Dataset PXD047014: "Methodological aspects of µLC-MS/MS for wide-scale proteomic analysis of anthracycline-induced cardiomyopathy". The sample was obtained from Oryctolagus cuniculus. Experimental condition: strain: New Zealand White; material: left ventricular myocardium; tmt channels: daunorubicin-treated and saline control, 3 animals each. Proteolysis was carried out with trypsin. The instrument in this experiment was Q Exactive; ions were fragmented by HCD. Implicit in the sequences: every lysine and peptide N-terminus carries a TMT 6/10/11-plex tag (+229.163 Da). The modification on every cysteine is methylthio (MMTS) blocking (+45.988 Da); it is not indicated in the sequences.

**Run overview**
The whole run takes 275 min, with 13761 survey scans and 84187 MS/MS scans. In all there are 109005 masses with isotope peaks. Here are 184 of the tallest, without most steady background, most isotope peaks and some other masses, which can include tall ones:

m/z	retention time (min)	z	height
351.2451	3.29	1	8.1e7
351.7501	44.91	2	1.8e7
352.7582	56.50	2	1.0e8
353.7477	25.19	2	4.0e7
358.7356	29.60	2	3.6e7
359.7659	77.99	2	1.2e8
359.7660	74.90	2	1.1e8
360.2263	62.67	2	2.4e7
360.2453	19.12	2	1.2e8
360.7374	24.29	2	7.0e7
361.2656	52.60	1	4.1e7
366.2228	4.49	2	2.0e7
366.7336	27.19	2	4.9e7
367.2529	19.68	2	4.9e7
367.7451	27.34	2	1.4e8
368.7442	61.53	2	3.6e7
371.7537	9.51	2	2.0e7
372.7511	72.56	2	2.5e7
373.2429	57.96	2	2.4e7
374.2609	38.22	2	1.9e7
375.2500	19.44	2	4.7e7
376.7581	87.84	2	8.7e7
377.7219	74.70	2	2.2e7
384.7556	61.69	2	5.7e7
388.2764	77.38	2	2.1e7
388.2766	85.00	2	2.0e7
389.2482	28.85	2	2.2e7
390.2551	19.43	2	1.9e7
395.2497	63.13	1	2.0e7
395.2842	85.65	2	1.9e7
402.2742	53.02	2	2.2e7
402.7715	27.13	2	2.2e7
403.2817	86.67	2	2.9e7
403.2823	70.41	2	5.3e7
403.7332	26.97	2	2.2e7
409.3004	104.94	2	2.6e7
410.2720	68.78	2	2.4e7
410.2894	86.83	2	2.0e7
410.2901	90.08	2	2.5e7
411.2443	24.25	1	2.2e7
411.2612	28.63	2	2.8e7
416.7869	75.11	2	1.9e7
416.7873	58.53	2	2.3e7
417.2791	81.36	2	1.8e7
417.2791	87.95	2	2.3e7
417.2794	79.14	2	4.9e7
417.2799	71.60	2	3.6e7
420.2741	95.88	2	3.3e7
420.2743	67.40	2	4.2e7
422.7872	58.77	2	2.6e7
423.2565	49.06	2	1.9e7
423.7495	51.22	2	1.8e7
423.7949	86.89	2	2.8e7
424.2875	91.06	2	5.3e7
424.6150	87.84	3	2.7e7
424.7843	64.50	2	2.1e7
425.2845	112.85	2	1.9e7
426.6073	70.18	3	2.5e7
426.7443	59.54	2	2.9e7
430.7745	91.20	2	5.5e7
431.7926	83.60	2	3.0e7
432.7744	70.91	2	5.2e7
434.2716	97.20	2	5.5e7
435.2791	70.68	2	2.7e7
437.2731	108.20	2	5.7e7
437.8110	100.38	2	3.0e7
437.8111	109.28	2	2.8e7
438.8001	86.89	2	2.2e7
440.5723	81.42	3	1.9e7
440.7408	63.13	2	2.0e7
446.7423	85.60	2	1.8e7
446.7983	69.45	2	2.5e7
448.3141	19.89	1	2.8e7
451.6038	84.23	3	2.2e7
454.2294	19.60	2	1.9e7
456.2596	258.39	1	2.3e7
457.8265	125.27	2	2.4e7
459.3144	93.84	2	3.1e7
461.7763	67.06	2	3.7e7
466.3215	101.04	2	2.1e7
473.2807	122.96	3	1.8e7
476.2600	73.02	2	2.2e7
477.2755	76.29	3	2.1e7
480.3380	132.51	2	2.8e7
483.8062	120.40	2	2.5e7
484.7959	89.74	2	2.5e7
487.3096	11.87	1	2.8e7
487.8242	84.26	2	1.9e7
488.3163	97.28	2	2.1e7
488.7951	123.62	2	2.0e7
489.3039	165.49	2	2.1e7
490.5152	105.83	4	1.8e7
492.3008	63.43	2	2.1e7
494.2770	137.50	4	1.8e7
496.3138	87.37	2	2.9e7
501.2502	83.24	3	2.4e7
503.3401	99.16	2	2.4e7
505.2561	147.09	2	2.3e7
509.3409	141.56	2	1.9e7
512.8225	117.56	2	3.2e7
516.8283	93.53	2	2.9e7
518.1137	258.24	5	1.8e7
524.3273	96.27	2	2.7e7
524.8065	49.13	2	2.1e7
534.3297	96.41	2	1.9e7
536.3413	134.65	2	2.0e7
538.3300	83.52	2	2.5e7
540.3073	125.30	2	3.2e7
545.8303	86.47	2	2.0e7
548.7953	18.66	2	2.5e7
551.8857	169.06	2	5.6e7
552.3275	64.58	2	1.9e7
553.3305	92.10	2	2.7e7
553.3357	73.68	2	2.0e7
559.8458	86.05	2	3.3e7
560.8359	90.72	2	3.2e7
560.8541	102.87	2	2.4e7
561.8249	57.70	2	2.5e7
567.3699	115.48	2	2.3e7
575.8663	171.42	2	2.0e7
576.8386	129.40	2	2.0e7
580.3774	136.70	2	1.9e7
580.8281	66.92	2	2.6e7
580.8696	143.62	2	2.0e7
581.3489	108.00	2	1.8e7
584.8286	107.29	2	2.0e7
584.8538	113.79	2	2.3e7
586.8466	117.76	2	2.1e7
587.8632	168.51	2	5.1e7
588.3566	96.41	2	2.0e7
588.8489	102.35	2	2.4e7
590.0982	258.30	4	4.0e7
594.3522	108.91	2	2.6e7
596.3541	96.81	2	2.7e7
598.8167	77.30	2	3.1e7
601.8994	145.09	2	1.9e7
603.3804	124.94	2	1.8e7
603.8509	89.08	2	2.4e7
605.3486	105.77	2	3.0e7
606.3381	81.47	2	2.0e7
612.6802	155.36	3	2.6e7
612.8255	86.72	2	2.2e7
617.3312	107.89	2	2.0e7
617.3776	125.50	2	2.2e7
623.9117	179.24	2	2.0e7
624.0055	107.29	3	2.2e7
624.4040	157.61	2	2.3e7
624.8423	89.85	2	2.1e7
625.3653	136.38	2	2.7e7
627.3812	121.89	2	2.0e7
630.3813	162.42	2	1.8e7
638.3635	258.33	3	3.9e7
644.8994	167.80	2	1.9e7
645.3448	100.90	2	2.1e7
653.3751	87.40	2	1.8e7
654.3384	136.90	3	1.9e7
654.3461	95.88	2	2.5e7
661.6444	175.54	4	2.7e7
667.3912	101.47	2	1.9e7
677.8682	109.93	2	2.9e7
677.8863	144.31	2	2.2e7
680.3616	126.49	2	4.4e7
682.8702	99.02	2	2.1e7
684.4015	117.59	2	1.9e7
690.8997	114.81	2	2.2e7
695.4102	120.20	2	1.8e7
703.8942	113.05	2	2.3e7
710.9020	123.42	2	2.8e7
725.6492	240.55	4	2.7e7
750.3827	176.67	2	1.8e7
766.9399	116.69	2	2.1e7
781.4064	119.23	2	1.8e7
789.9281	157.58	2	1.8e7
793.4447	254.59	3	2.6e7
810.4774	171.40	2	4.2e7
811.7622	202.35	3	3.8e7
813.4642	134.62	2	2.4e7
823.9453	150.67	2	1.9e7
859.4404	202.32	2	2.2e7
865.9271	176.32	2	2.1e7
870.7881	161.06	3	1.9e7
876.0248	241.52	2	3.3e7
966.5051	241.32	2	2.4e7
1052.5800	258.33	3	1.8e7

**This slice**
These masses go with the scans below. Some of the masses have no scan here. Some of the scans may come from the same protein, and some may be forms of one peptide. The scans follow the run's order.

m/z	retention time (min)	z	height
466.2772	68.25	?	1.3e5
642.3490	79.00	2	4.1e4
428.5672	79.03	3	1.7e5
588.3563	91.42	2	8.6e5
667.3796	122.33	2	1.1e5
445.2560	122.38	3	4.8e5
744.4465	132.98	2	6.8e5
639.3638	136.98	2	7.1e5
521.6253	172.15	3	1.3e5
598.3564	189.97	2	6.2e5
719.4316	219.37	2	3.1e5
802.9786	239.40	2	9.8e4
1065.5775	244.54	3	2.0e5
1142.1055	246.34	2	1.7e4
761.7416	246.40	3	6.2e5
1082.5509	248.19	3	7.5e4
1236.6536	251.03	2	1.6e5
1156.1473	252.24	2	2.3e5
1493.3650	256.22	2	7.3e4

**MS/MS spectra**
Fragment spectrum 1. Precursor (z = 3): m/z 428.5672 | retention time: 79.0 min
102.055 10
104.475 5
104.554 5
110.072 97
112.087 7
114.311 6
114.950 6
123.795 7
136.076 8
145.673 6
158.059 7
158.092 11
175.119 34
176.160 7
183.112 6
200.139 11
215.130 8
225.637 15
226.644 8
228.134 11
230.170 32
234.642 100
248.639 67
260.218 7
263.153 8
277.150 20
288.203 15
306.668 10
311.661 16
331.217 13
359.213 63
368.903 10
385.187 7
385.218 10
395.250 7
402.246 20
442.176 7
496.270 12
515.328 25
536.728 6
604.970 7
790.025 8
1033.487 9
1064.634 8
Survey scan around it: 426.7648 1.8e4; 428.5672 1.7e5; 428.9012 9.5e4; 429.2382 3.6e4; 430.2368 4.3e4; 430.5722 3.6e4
Top hit: EHGSELNLR - probable, 90%
From: Glucose-6-phosphate isomerase (GPI, Q9N1E2)
Fragment matches: immonium H at 110.072; b2^2 at 248.639; b1 at 359.213; y1 at 175.119; tag ion at 230.170; y4 at 515.328; y3 at 402.246; b3^2 at 277.150; b4-H2O^2 at 311.661; y2 at 288.203; a1 at 331.217; b2 at 496.270; int. LN at 228.134; y1-NH3 at 158.092; int. LN-CO at 200.139; y3-NH3 at 385.218; immonium E at 102.055; b5^2 at 385.187; immonium R-NH3 at 112.087

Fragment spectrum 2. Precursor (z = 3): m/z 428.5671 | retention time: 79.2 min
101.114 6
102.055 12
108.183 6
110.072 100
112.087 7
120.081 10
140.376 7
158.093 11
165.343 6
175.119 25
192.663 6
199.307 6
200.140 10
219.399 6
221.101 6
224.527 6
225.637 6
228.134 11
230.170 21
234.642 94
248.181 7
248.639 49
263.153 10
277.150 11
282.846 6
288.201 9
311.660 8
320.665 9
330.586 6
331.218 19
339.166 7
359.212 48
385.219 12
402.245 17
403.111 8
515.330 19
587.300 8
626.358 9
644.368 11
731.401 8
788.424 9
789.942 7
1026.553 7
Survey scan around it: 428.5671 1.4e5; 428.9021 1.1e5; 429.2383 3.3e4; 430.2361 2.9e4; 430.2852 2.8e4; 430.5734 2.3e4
Same precursor as scan 1 and at about the same time. Recurring here: that scan's b1, b2^2, b3^2, y1, y2, y3 and y4.
Top hit: EHGSELNLR - probable, 90%
From: Glucose-6-phosphate isomerase (GPI, Q9N1E2)
Fragment matches: immonium H at 110.072; b2^2 at 248.639; b1 at 359.212; y1 at 175.119; tag ion at 230.170; y4 at 515.330; a1 at 331.218; y3 at 402.245; y3-NH3 at 385.219; immonium E at 102.055; b3^2 at 277.150; y5 at 644.368; y1-NH3 at 158.093; int. LN at 228.134; int. LN-CO at 200.140; b4^2 at 320.665; y7 at 788.424; y2 at 288.201; y5-H2O at 626.358; b4-H2O^2 at 311.660; y6 at 731.401; immonium R-NH3 at 112.087

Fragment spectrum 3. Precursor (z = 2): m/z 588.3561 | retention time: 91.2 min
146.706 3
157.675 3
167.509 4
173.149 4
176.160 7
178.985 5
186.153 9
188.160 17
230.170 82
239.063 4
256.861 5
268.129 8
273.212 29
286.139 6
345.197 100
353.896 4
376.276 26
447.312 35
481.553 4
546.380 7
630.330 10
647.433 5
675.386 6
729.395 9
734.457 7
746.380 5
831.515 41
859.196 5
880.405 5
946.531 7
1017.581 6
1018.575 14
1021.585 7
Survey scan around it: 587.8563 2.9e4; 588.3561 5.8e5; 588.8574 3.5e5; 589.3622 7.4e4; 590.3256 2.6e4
Top hit: DPSTVAK - secure, 99%
From: Glucose-6-phosphate isomerase (GPI, Q9N1E2)
Fragment matches: b1 at 345.197; tag ion at 230.170; y6 at 831.515; y2 at 447.312; y1 at 376.276; b4 at 630.330; b5 at 729.395; int. PST-H2O at 268.129; y5 at 734.457; y3 at 546.380; int. PST at 286.139; y4 at 647.433

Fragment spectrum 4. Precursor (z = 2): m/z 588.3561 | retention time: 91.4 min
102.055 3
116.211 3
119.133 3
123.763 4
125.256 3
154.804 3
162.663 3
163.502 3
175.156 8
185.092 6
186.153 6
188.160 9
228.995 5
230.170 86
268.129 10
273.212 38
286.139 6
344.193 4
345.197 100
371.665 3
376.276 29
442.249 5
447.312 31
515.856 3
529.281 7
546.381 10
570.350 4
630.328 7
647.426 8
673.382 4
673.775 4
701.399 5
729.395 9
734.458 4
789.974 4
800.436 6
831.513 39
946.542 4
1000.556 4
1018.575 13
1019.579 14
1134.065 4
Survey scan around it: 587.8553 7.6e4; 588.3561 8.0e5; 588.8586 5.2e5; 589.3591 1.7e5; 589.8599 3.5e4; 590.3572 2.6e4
The same precursor as scan 3 and at about the same time. The peaks in common include that scan's b4, b5, y1, y2, y3, y4, y5 and y6.
Top hit: DPSTVAK - secure, 99%
From: Glucose-6-phosphate isomerase (GPI, Q9N1E2)
Fragment matches: b1 at 345.197; tag ion at 230.170; y6 at 831.513; y2 at 447.312; y1 at 376.276; y3 at 546.381; int. PST-H2O at 268.129; b5 at 729.395; y4 at 647.426; b3 at 529.281; b4 at 630.328; b6 at 800.436; int. PST at 286.139; int. PS at 185.092; b2 at 442.249; a5 at 701.399; y5 at 734.458

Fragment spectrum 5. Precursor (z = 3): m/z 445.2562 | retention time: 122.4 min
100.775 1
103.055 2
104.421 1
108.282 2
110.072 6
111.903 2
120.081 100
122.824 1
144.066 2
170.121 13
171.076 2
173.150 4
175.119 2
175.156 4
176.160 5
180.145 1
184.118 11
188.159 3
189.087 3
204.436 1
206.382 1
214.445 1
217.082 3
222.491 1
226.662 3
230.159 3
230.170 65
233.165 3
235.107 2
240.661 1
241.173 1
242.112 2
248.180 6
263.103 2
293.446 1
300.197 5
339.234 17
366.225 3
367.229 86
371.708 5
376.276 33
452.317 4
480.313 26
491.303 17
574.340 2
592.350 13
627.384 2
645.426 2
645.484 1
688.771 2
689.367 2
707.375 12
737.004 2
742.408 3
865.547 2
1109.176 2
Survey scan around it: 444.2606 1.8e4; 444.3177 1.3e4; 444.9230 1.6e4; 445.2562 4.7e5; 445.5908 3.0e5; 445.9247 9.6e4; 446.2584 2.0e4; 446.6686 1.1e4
Top hit: HLFDTDK - secure, 99%
From: Glucose-6-phosphate isomerase (GPI, Q9N1E2)
Fragment matches: immonium F at 120.081; b1 at 367.229; tag ion at 230.170; y1 at 376.276; b2 at 480.313; a1 at 339.234; y2 at 491.303; y3 at 592.350; y4 at 707.375; b1^2 at 184.118; immonium H at 110.072; b4^2 at 371.708; a2 at 452.317; b4 at 742.408; int. DT at 217.082; int. DT-CO at 189.087; int. FD at 263.103; y4-H2O at 689.367; y3-H2O at 574.340; b3 at 627.384; int. FD-CO at 235.107; b2^2 at 240.661

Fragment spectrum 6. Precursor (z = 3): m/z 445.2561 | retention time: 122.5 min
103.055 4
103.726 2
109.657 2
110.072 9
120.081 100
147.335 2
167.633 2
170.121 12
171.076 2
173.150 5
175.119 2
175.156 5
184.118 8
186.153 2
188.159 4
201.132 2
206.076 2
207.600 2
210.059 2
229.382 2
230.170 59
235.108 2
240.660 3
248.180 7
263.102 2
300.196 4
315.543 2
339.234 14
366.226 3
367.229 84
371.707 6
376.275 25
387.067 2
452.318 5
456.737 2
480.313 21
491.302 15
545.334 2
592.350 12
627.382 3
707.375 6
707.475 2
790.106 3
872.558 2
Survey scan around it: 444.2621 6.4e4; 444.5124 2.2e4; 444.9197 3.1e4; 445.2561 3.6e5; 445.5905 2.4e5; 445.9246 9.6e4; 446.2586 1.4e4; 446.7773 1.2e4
Same precursor as scan 5 and at about the same time. The peaks in common include scan 5's b2, b2^2, b3, b4^2, y1, y2, y3 and y4.
Top hit: HLFDTDK - secure, 99%
From: Glucose-6-phosphate isomerase (GPI, Q9N1E2)
Fragment matches: immonium F at 120.081; b1 at 367.229; tag ion at 230.170; y1 at 376.275; b2 at 480.313; y2 at 491.302; a1 at 339.234; y3 at 592.350; immonium H at 110.072; b1^2 at 184.118; y4 at 707.375; b4^2 at 371.707; a2 at 452.318; b2^2 at 240.660; b3 at 627.382; int. FD at 263.102; int. FD-CO at 235.108

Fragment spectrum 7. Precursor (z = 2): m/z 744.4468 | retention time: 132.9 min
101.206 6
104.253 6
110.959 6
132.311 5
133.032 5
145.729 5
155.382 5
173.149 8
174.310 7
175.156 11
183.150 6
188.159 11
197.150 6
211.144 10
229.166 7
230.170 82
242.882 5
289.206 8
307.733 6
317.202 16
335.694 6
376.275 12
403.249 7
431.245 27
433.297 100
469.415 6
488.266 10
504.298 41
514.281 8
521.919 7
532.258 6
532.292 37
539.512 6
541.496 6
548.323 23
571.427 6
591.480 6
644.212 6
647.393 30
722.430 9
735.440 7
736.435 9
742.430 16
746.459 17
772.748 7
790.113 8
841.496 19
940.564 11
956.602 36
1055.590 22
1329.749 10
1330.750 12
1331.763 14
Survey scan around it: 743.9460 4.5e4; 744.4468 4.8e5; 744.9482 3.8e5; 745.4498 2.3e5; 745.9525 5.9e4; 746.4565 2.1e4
Top hit: SNTPIVVDGK - secure, 99%
From: Glucose-6-phosphate isomerase (GPI, Q9N1E2)
Fragment matches: y2 at 433.297; tag ion at 230.170; a3 at 504.298; b3 at 532.292; y7 at 956.602; y4 at 647.393; b2 at 431.245; y3 at 548.323; b8 at 1055.590; b6 at 841.496; y5 at 746.459; b1 at 317.202; b5 at 742.430; y1 at 376.275; b7 at 940.564; int. PI at 211.144; a1 at 289.206; b3-H2O at 514.281; precursor-H2O^2 at 735.440; a2 at 403.249; int. PI-CO at 183.150

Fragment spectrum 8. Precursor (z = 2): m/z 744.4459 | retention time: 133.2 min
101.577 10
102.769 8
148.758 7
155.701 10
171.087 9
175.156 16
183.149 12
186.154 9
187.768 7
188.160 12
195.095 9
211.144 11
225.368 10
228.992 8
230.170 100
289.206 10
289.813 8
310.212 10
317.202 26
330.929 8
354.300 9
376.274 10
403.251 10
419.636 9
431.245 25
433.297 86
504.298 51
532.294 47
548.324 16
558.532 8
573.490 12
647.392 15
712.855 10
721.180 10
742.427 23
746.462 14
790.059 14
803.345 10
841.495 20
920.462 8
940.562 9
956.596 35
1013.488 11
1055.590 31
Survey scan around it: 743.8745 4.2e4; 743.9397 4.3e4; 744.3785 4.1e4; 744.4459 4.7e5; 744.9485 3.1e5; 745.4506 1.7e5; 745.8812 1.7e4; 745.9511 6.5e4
The same precursor as scan 7 and at about the same time. Shared peaks include that scan's b7, b8, y1, y2, y3, y4, y5 and y7.
Top hit: SNTPIVVDGK - secure, 99%
From: Glucose-6-phosphate isomerase (GPI, Q9N1E2)
Fragment matches: tag ion at 230.170; y2 at 433.297; a3 at 504.298; b3 at 532.294; y7 at 956.596; b8 at 1055.590; b1 at 317.202; b2 at 431.245; b5 at 742.427; b6 at 841.495; y3 at 548.324; y4 at 647.392; y5 at 746.462; int. PI-CO at 183.149; int. PI at 211.144; a2 at 403.251; a1 at 289.206; int. PIV at 310.212; y1 at 376.274; b7 at 940.562

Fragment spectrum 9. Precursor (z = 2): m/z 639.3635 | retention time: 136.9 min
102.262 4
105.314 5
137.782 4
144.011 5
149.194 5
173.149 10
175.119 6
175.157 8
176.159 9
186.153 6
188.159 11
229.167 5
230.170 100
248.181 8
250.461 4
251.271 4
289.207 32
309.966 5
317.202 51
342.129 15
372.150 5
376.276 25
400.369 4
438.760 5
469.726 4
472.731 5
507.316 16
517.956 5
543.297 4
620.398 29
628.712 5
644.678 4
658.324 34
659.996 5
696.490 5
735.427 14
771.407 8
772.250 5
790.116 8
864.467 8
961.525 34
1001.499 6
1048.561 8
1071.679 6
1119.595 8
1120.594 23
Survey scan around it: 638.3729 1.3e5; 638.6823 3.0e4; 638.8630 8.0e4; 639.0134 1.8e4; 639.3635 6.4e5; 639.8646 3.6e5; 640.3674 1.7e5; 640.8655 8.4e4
Top hit: SPEDLMK - secure, 99%
From: Glucose-6-phosphate isomerase (GPI, Q9N1E2)
Fragment matches: tag ion at 230.170; b1 at 317.202; b4 at 658.324; y6 at 961.525; a1 at 289.207; y3 at 620.398; y1 at 376.276; y2 at 507.316; int. PED at 342.129; y4 at 735.427; y5 at 864.467; b5 at 771.407; b3 at 543.297

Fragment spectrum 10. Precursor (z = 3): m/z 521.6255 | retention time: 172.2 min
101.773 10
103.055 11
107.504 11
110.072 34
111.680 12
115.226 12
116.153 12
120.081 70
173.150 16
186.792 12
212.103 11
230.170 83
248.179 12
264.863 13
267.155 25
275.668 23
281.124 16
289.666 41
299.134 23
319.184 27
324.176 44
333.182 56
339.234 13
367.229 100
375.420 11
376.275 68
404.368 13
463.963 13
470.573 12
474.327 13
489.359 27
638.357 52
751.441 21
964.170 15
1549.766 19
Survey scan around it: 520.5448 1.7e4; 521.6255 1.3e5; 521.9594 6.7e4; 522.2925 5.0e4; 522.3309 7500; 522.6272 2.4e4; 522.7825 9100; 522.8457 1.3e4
Top hit: HPNSFICLK - secure, 99%
From: Mimecan (OGN, Q8MJF1)
Fragment matches: b1 at 367.229; tag ion at 230.170; immonium F at 120.081; y1 at 376.275; b4^2 at 333.182; y3 at 638.357; b4-H2O^2 at 324.176; b3^2 at 289.666; immonium H at 110.072; y2 at 489.359; int. PNS at 299.134; y4 at 751.441; int. PNS-H2O at 281.124; a1 at 339.234; int. PN at 212.103

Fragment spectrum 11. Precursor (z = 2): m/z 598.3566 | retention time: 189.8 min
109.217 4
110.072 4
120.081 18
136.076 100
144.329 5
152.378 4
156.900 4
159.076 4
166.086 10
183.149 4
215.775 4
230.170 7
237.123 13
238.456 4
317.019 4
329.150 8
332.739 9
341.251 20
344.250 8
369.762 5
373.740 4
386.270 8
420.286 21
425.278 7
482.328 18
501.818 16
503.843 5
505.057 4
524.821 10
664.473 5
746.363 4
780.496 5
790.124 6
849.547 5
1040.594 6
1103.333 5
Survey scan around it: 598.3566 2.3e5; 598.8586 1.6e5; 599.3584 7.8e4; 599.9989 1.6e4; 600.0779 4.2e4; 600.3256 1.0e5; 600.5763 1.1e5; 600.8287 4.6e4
Top hit: RLPIGTYF - uncertain, 40%
From: Mimecan (OGN, Q8MJF1), if the peptide is right
Fragment matches: immonium Y at 136.076; b2-NH3 at 482.328; immonium F at 120.081; y1 at 166.086; b1 at 386.270; y2 at 329.150; tag ion at 230.170; b6-H2O^2 at 425.278; b6-H2O at 849.547; int. GT at 159.076

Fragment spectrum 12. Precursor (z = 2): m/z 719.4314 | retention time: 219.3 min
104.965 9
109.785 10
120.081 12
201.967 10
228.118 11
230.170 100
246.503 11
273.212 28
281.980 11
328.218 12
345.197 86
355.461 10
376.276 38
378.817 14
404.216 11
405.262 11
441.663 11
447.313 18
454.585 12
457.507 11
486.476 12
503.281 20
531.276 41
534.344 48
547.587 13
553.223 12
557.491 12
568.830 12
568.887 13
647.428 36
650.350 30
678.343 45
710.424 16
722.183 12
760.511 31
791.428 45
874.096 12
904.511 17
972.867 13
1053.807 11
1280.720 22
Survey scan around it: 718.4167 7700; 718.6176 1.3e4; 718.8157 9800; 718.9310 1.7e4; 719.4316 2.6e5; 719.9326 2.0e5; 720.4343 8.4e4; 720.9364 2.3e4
Top hit: DWFLLSAK - secure, 99%
From: Glucose-6-phosphate isomerase (GPI, Q9N1E2)
Fragment matches: tag ion at 230.170; b1 at 345.197; y3 at 534.344; b3 at 678.343; b4 at 791.428; b2 at 531.276; y1 at 376.276; y4 at 647.428; y5 at 760.511; a3 at 650.350; a2 at 503.281; y2 at 447.313; b5 at 904.511; precursor-H2O^2 at 710.424; immonium F at 120.081

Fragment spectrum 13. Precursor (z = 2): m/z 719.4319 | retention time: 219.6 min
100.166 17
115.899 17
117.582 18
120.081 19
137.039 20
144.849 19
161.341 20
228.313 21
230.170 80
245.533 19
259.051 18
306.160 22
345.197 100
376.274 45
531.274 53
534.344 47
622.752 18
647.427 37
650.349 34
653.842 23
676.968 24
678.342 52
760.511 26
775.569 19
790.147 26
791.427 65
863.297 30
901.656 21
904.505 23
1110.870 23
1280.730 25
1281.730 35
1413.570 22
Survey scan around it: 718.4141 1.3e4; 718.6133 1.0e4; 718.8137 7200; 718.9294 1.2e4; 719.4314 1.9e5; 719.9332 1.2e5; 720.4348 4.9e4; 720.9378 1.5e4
The same precursor as scan 12 and at about the same time. Recurring here: scan 12's b2, b3, b4, b5, y1, y3, y4 and y5.
Top hit: DWFLLSAK - secure, 99%
From: Glucose-6-phosphate isomerase (GPI, Q9N1E2)
Fragment matches: b1 at 345.197; tag ion at 230.170; b4 at 791.427; b2 at 531.274; b3 at 678.342; y3 at 534.344; y1 at 376.274; y4 at 647.427; a3 at 650.349; y5 at 760.511; b5 at 904.505; immonium F at 120.081

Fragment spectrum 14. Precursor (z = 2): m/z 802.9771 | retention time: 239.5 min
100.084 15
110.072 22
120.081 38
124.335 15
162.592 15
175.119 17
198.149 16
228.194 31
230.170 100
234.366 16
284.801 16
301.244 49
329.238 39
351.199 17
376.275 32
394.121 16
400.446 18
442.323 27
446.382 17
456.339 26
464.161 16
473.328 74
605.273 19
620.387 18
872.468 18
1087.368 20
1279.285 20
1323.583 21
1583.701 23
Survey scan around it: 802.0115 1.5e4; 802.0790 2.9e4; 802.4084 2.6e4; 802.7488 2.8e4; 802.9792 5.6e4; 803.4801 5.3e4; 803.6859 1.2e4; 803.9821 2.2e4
Top hit: VIWEDIFPK - secure, 99%
From: Glycogen debranching enzyme (AGL, P35574)
Fragment matches: tag ion at 230.170; y2 at 473.328; a1 at 301.244; b1 at 329.238; immonium F at 120.081; y1 at 376.275; b2 at 442.323; b5 at 872.468

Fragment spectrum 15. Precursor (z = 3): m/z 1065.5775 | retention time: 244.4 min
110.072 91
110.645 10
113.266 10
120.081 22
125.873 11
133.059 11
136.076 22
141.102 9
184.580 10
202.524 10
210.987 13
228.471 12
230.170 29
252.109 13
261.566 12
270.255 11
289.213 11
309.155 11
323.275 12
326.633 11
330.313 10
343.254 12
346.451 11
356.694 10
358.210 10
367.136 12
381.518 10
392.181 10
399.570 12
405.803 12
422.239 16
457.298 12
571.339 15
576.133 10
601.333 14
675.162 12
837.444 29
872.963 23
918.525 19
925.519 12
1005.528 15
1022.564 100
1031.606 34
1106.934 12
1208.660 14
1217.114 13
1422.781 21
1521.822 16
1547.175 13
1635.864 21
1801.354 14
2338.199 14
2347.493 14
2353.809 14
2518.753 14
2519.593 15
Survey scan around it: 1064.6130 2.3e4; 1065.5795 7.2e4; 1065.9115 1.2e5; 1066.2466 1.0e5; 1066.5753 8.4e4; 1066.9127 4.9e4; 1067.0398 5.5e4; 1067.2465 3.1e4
Top hit: LNNLSFLYLDHNALESVPPNLPESLR - secure, 99%
From: Mimecan (OGN, Q8MJF1)
Fragment matches: y9 at 1022.564; immonium H at 110.072; b7 at 1031.606; tag ion at 230.170; b12^2 at 837.444; b13^2 at 872.963; immonium F at 120.081; immonium Y at 136.076; b10 at 1422.781; y15 at 1635.864; b6 at 918.525; int. PPNL at 422.239; y14 at 1521.822; y9-NH3 at 1005.528; b3 at 571.339; y5 at 601.333; y11 at 1208.660; int. HN at 252.109; int. DHN at 367.136; b2 at 457.298; y8 at 925.519; b1 at 343.254; int. PPN at 309.155; int. YLD at 392.181; y3-NH3 at 358.210

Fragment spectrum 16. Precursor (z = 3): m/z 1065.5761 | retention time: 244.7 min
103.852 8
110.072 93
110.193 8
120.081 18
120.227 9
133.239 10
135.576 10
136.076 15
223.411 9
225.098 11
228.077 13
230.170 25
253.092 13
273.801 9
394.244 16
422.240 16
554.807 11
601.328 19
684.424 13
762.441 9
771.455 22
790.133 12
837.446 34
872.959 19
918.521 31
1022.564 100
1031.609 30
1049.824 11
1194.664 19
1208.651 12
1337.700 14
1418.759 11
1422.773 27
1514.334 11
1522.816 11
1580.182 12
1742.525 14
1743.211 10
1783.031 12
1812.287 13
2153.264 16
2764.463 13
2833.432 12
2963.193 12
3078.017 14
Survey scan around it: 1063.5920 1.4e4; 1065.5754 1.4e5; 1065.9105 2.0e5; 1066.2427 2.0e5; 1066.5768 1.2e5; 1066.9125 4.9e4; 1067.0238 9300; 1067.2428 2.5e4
The same precursor as scan 15 and at about the same time. The peaks in common include scan 15's b6, b7, b10, b12^2, b13^2, y5, y9 and y11.
Top hit: LNNLSFLYLDHNALESVPPNLPESLR - probable, 90%
From: Mimecan (OGN, Q8MJF1)
Fragment matches: y9 at 1022.564; immonium H at 110.072; b12^2 at 837.446; b6 at 918.521; b7 at 1031.609; b10 at 1422.773; tag ion at 230.170; b5 at 771.455; b13^2 at 872.959; y5 at 601.328; b8 at 1194.664; immonium F at 120.081; int. PPNL at 422.240; immonium Y at 136.076; y12 at 1337.700; b4 at 684.424; int. DH at 253.092; y11 at 1208.651; int. DH-CO at 225.098

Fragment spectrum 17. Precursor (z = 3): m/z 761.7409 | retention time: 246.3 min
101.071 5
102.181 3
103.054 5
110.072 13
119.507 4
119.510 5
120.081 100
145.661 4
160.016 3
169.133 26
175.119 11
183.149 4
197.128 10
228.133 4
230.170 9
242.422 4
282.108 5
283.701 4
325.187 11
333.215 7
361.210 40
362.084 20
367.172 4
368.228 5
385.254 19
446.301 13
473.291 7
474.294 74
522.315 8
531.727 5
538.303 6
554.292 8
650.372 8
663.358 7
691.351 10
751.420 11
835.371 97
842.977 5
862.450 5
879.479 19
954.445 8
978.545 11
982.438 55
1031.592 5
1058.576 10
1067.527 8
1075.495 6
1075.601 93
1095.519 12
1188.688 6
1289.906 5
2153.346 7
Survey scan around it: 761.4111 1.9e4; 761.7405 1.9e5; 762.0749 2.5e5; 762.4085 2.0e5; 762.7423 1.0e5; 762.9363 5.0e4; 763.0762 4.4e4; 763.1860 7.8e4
Top hit: MIPCDFLIPVQTQHPIR - secure, 99%
From: Glucose-6-phosphate isomerase (GPI, Q9N1E2)
Fragment matches: immonium F at 120.081; b5 at 835.371; y9 at 1075.601; b2 at 474.294; b6 at 982.438; b1 at 361.210; int. PV-CO at 169.133; int. PCD at 362.084; y3 at 385.254; y7 at 879.479; a2 at 446.301; immonium H at 110.072; b7 at 1095.519; y1 at 175.119; int. PVQ at 325.187; y8 at 978.545; y6 at 751.420; int. PV at 197.128; int. PVQTQH at 691.351; y9-NH3 at 1058.576; tag ion at 230.170; int. PVQTQ at 554.292; a7 at 1067.527; y4 at 522.315; a6 at 954.445; y5 at 650.372; a1 at 333.215; y10 at 1188.688; y9^2 at 538.303; y7-NH3 at 862.450; immonium Q at 101.071; y3-NH3 at 368.228; int. TQH at 367.172; int. VQ at 228.133

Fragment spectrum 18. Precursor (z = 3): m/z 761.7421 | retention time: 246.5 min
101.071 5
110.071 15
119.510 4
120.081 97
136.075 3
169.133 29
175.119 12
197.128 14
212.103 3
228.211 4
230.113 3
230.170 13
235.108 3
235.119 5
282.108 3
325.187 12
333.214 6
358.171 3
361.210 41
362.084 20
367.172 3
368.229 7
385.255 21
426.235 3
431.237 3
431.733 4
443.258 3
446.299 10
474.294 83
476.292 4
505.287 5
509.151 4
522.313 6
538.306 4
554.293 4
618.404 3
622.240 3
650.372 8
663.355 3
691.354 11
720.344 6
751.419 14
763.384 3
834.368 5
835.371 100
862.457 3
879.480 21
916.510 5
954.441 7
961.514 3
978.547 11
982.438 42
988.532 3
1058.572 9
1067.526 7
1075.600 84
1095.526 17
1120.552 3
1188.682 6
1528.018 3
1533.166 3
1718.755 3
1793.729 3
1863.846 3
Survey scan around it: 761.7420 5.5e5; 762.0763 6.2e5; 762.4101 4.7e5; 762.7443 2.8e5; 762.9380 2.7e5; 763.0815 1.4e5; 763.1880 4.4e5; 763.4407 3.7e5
The same precursor as scan 17 and at about the same time. Recurring here: that scan's y4, y5, y6, y7, y8, y9, y9^2 and y10.
Top hit: MIPCDFLIPVQTQHPIR - secure, 99%
From: Glucose-6-phosphate isomerase (GPI, Q9N1E2)
Fragment matches: b5 at 835.371; immonium F at 120.081; y9 at 1075.600; b2 at 474.294; b6 at 982.438; b1 at 361.210; int. PV-CO at 169.133; y7 at 879.480; y3 at 385.255; int. PCD at 362.084; b7 at 1095.526; immonium H at 110.071; int. PV at 197.128; y6 at 751.419; tag ion at 230.170; int. PVQ at 325.187; y1 at 175.119; y8 at 978.547; int. PVQTQH at 691.354; a2 at 446.299; y9-NH3 at 1058.572; y5 at 650.372; y3-NH3 at 368.229; a7 at 1067.526; a6 at 954.441; a1 at 333.214; y4 at 522.313; y10 at 1188.682; b4 at 720.344; immonium Q at 101.071; y4-NH3 at 505.287; int. HP at 235.119; y7-NH3^2 at 431.733; y9^2 at 538.306; int. PVQTQ at 554.293; int. PCDF at 509.151; int. TQH at 367.172; int. PVQT at 426.235; int. PCDFL at 622.240; int. QTQ at 358.171; y8-NH3 at 961.514; y7-NH3 at 862.457; int. QT at 230.113; y7-H2O^2 at 431.237; int. QT-H2O at 212.103

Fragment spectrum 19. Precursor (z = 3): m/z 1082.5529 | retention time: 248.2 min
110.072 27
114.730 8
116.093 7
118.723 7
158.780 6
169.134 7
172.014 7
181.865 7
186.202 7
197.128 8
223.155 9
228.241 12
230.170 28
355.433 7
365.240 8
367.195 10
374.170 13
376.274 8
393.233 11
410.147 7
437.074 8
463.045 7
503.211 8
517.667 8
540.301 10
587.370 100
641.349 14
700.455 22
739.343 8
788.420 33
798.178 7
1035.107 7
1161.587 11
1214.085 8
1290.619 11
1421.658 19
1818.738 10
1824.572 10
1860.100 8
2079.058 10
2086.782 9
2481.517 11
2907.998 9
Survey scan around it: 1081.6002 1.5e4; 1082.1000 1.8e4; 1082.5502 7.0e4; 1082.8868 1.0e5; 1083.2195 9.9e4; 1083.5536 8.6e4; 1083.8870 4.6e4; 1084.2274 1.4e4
Top hit: YFTFPFEEMPVSTEETMIHLPNK - probable, 90%
From: Glycogen debranching enzyme (AGL, P35574)
Fragment matches: y3 at 587.370; b4 at 788.420; tag ion at 230.170; immonium H at 110.072; y4 at 700.455; b9 at 1421.658; b3 at 641.349; int. PFE at 374.170; b8 at 1290.619; b7 at 1161.587; b1 at 393.233; b2 at 540.301; y1 at 376.274; a1 at 365.240; int. PV at 197.128; int. PFEE at 503.211; int. PV-CO at 169.134

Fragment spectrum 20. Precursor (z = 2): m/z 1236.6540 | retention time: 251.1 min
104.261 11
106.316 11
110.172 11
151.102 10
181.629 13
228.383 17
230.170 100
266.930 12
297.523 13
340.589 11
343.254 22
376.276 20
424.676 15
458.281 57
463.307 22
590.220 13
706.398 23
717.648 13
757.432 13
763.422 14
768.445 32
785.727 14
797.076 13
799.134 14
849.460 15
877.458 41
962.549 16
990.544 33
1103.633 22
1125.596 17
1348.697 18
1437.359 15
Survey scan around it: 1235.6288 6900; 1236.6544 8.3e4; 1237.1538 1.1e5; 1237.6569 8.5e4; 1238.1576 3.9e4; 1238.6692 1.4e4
Top hit: LDFTGNLIEDIEDGTFSK - secure, 99%
From: Mimecan (OGN, Q8MJF1)
Fragment matches: tag ion at 230.170; b2 at 458.281; b6 at 877.458; b7 at 990.544; y5 at 768.445; b4 at 706.398; y2 at 463.307; b8 at 1103.633; b1 at 343.254; y1 at 376.276; y8 at 1125.596; a7 at 962.549; a6 at 849.460; b5 at 763.422

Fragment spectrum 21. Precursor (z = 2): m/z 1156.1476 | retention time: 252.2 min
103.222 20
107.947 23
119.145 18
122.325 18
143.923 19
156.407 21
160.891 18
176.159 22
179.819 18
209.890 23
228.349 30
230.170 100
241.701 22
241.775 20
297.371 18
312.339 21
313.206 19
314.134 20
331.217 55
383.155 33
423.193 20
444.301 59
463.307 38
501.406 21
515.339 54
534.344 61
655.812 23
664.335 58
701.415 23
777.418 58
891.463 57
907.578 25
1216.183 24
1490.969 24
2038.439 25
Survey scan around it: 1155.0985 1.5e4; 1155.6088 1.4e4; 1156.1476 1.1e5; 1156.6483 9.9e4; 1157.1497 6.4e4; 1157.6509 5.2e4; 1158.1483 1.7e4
Top hit: TLACLNPESSLFIIASK - secure, 99%
From: Glucose-6-phosphate isomerase (GPI, Q9N1E2)
Fragment matches: tag ion at 230.170; y3 at 534.344; b2 at 444.301; b4 at 664.335; b5 at 777.418; b6 at 891.463; b1 at 331.217; b3 at 515.339; y2 at 463.307; y6 at 907.578; int. PES at 314.134

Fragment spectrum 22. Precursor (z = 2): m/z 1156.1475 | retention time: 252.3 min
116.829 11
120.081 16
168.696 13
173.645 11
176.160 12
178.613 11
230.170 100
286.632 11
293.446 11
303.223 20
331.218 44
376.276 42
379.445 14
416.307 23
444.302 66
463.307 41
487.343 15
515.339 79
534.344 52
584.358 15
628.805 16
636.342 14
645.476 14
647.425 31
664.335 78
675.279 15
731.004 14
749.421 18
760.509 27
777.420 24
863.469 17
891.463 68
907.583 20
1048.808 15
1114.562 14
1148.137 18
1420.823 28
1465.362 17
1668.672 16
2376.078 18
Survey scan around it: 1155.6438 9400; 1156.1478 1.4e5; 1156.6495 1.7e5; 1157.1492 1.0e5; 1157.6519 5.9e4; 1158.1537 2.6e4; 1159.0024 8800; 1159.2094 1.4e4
The same precursor as scan 21 and at about the same time. The peaks in common include that scan's b2, b3, b4, b5, b6, y2, y3 and y6.
Top hit: TLACLNPESSLFIIASK - secure, 99%
From: Glucose-6-phosphate isomerase (GPI, Q9N1E2)
Fragment matches: tag ion at 230.170; b3 at 515.339; b4 at 664.335; b6 at 891.463; b2 at 444.302; y3 at 534.344; b1 at 331.218; y1 at 376.276; y2 at 463.307; y4 at 647.425; y11 at 1420.823; y5 at 760.509; b5 at 777.420; a2 at 416.307; a1 at 303.223; y6 at 907.583; a5 at 749.421; a6 at 863.469; immonium F at 120.081; a3 at 487.343; a4 at 636.342

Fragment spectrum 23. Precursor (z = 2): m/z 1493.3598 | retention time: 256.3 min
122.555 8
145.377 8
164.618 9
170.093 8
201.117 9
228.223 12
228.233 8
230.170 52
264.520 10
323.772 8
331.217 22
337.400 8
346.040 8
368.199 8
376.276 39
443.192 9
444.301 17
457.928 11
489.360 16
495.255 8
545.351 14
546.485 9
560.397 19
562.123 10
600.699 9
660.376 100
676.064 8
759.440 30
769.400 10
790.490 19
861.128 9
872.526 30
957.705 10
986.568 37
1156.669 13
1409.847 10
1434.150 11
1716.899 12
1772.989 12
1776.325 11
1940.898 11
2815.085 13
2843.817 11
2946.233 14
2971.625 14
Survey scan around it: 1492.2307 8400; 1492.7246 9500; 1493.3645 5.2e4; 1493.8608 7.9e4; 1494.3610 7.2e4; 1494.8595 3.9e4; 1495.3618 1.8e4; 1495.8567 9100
Top hit: TITDVINIGIGGSDLGPLMVTEALK - secure, 99%
From: Glucose-6-phosphate isomerase (GPI, Q9N1E2)
Fragment matches: b4 at 660.376; tag ion at 230.170; y1 at 376.276; b7 at 986.568; b6 at 872.526; b5 at 759.440; b1 at 331.217; y5 at 790.490; y3 at 560.397; b2 at 444.301; y2 at 489.360; b3 at 545.351; b9 at 1156.669

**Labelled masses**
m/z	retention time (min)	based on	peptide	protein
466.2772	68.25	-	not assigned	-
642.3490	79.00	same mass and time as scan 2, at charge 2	EHGSELNLR	GPI
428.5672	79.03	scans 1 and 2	EHGSELNLR	GPI
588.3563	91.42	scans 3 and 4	DPSTVAK	GPI
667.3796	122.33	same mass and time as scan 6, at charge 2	HLFDTDK	GPI
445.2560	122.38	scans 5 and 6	HLFDTDK	GPI
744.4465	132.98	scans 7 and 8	SNTPIVVDGK	GPI
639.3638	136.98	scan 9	SPEDLMK	GPI
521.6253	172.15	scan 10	HPNSFICLK	OGN
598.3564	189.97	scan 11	RLPIGTYF (only a guess)	OGN, if the peptide is right
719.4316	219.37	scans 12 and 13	DWFLLSAK	GPI
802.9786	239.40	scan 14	VIWEDIFPK	AGL
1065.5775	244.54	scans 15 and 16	LNNLSFLYLDHNALESVPPNLPESLR	OGN
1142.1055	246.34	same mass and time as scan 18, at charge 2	MIPCDFLIPVQTQHPIR	GPI
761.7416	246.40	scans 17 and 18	MIPCDFLIPVQTQHPIR	GPI
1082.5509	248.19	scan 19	YFTFPFEEMPVSTEETMIHLPNK	AGL
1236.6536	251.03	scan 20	LDFTGNLIEDIEDGTFSK	OGN
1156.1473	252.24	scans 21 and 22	TLACLNPESSLFIIASK	GPI
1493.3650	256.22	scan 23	TITDVINIGIGGSDLGPLMVTEALK	GPI

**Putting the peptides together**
- Scans 1, 2, 3, 4, 5, 6, 7, 8, 9, 12, 13, 17, 18, 21, 22 and 23: 9 peptides of Glucose-6-phosphate isomerase (GPI, Q9N1E2). These scans cover residues 19-34, 107-116, 148-172, 195-211, 227-241, 401-417 and 455-461 of its 558 residues.
- Scans 10, 15, 16 and 20: 3 peptides of Mimecan (OGN, Q8MJF1). These scans cover residues 148-165, 212-237 and 282-290 of its 298 residues. Scan 11 may belong here too.
- Scans 14 and 19: 2 peptides of Glycogen debranching enzyme (AGL, P35574). These scans cover residues 310-318 and 452-474 of its 1555 residues.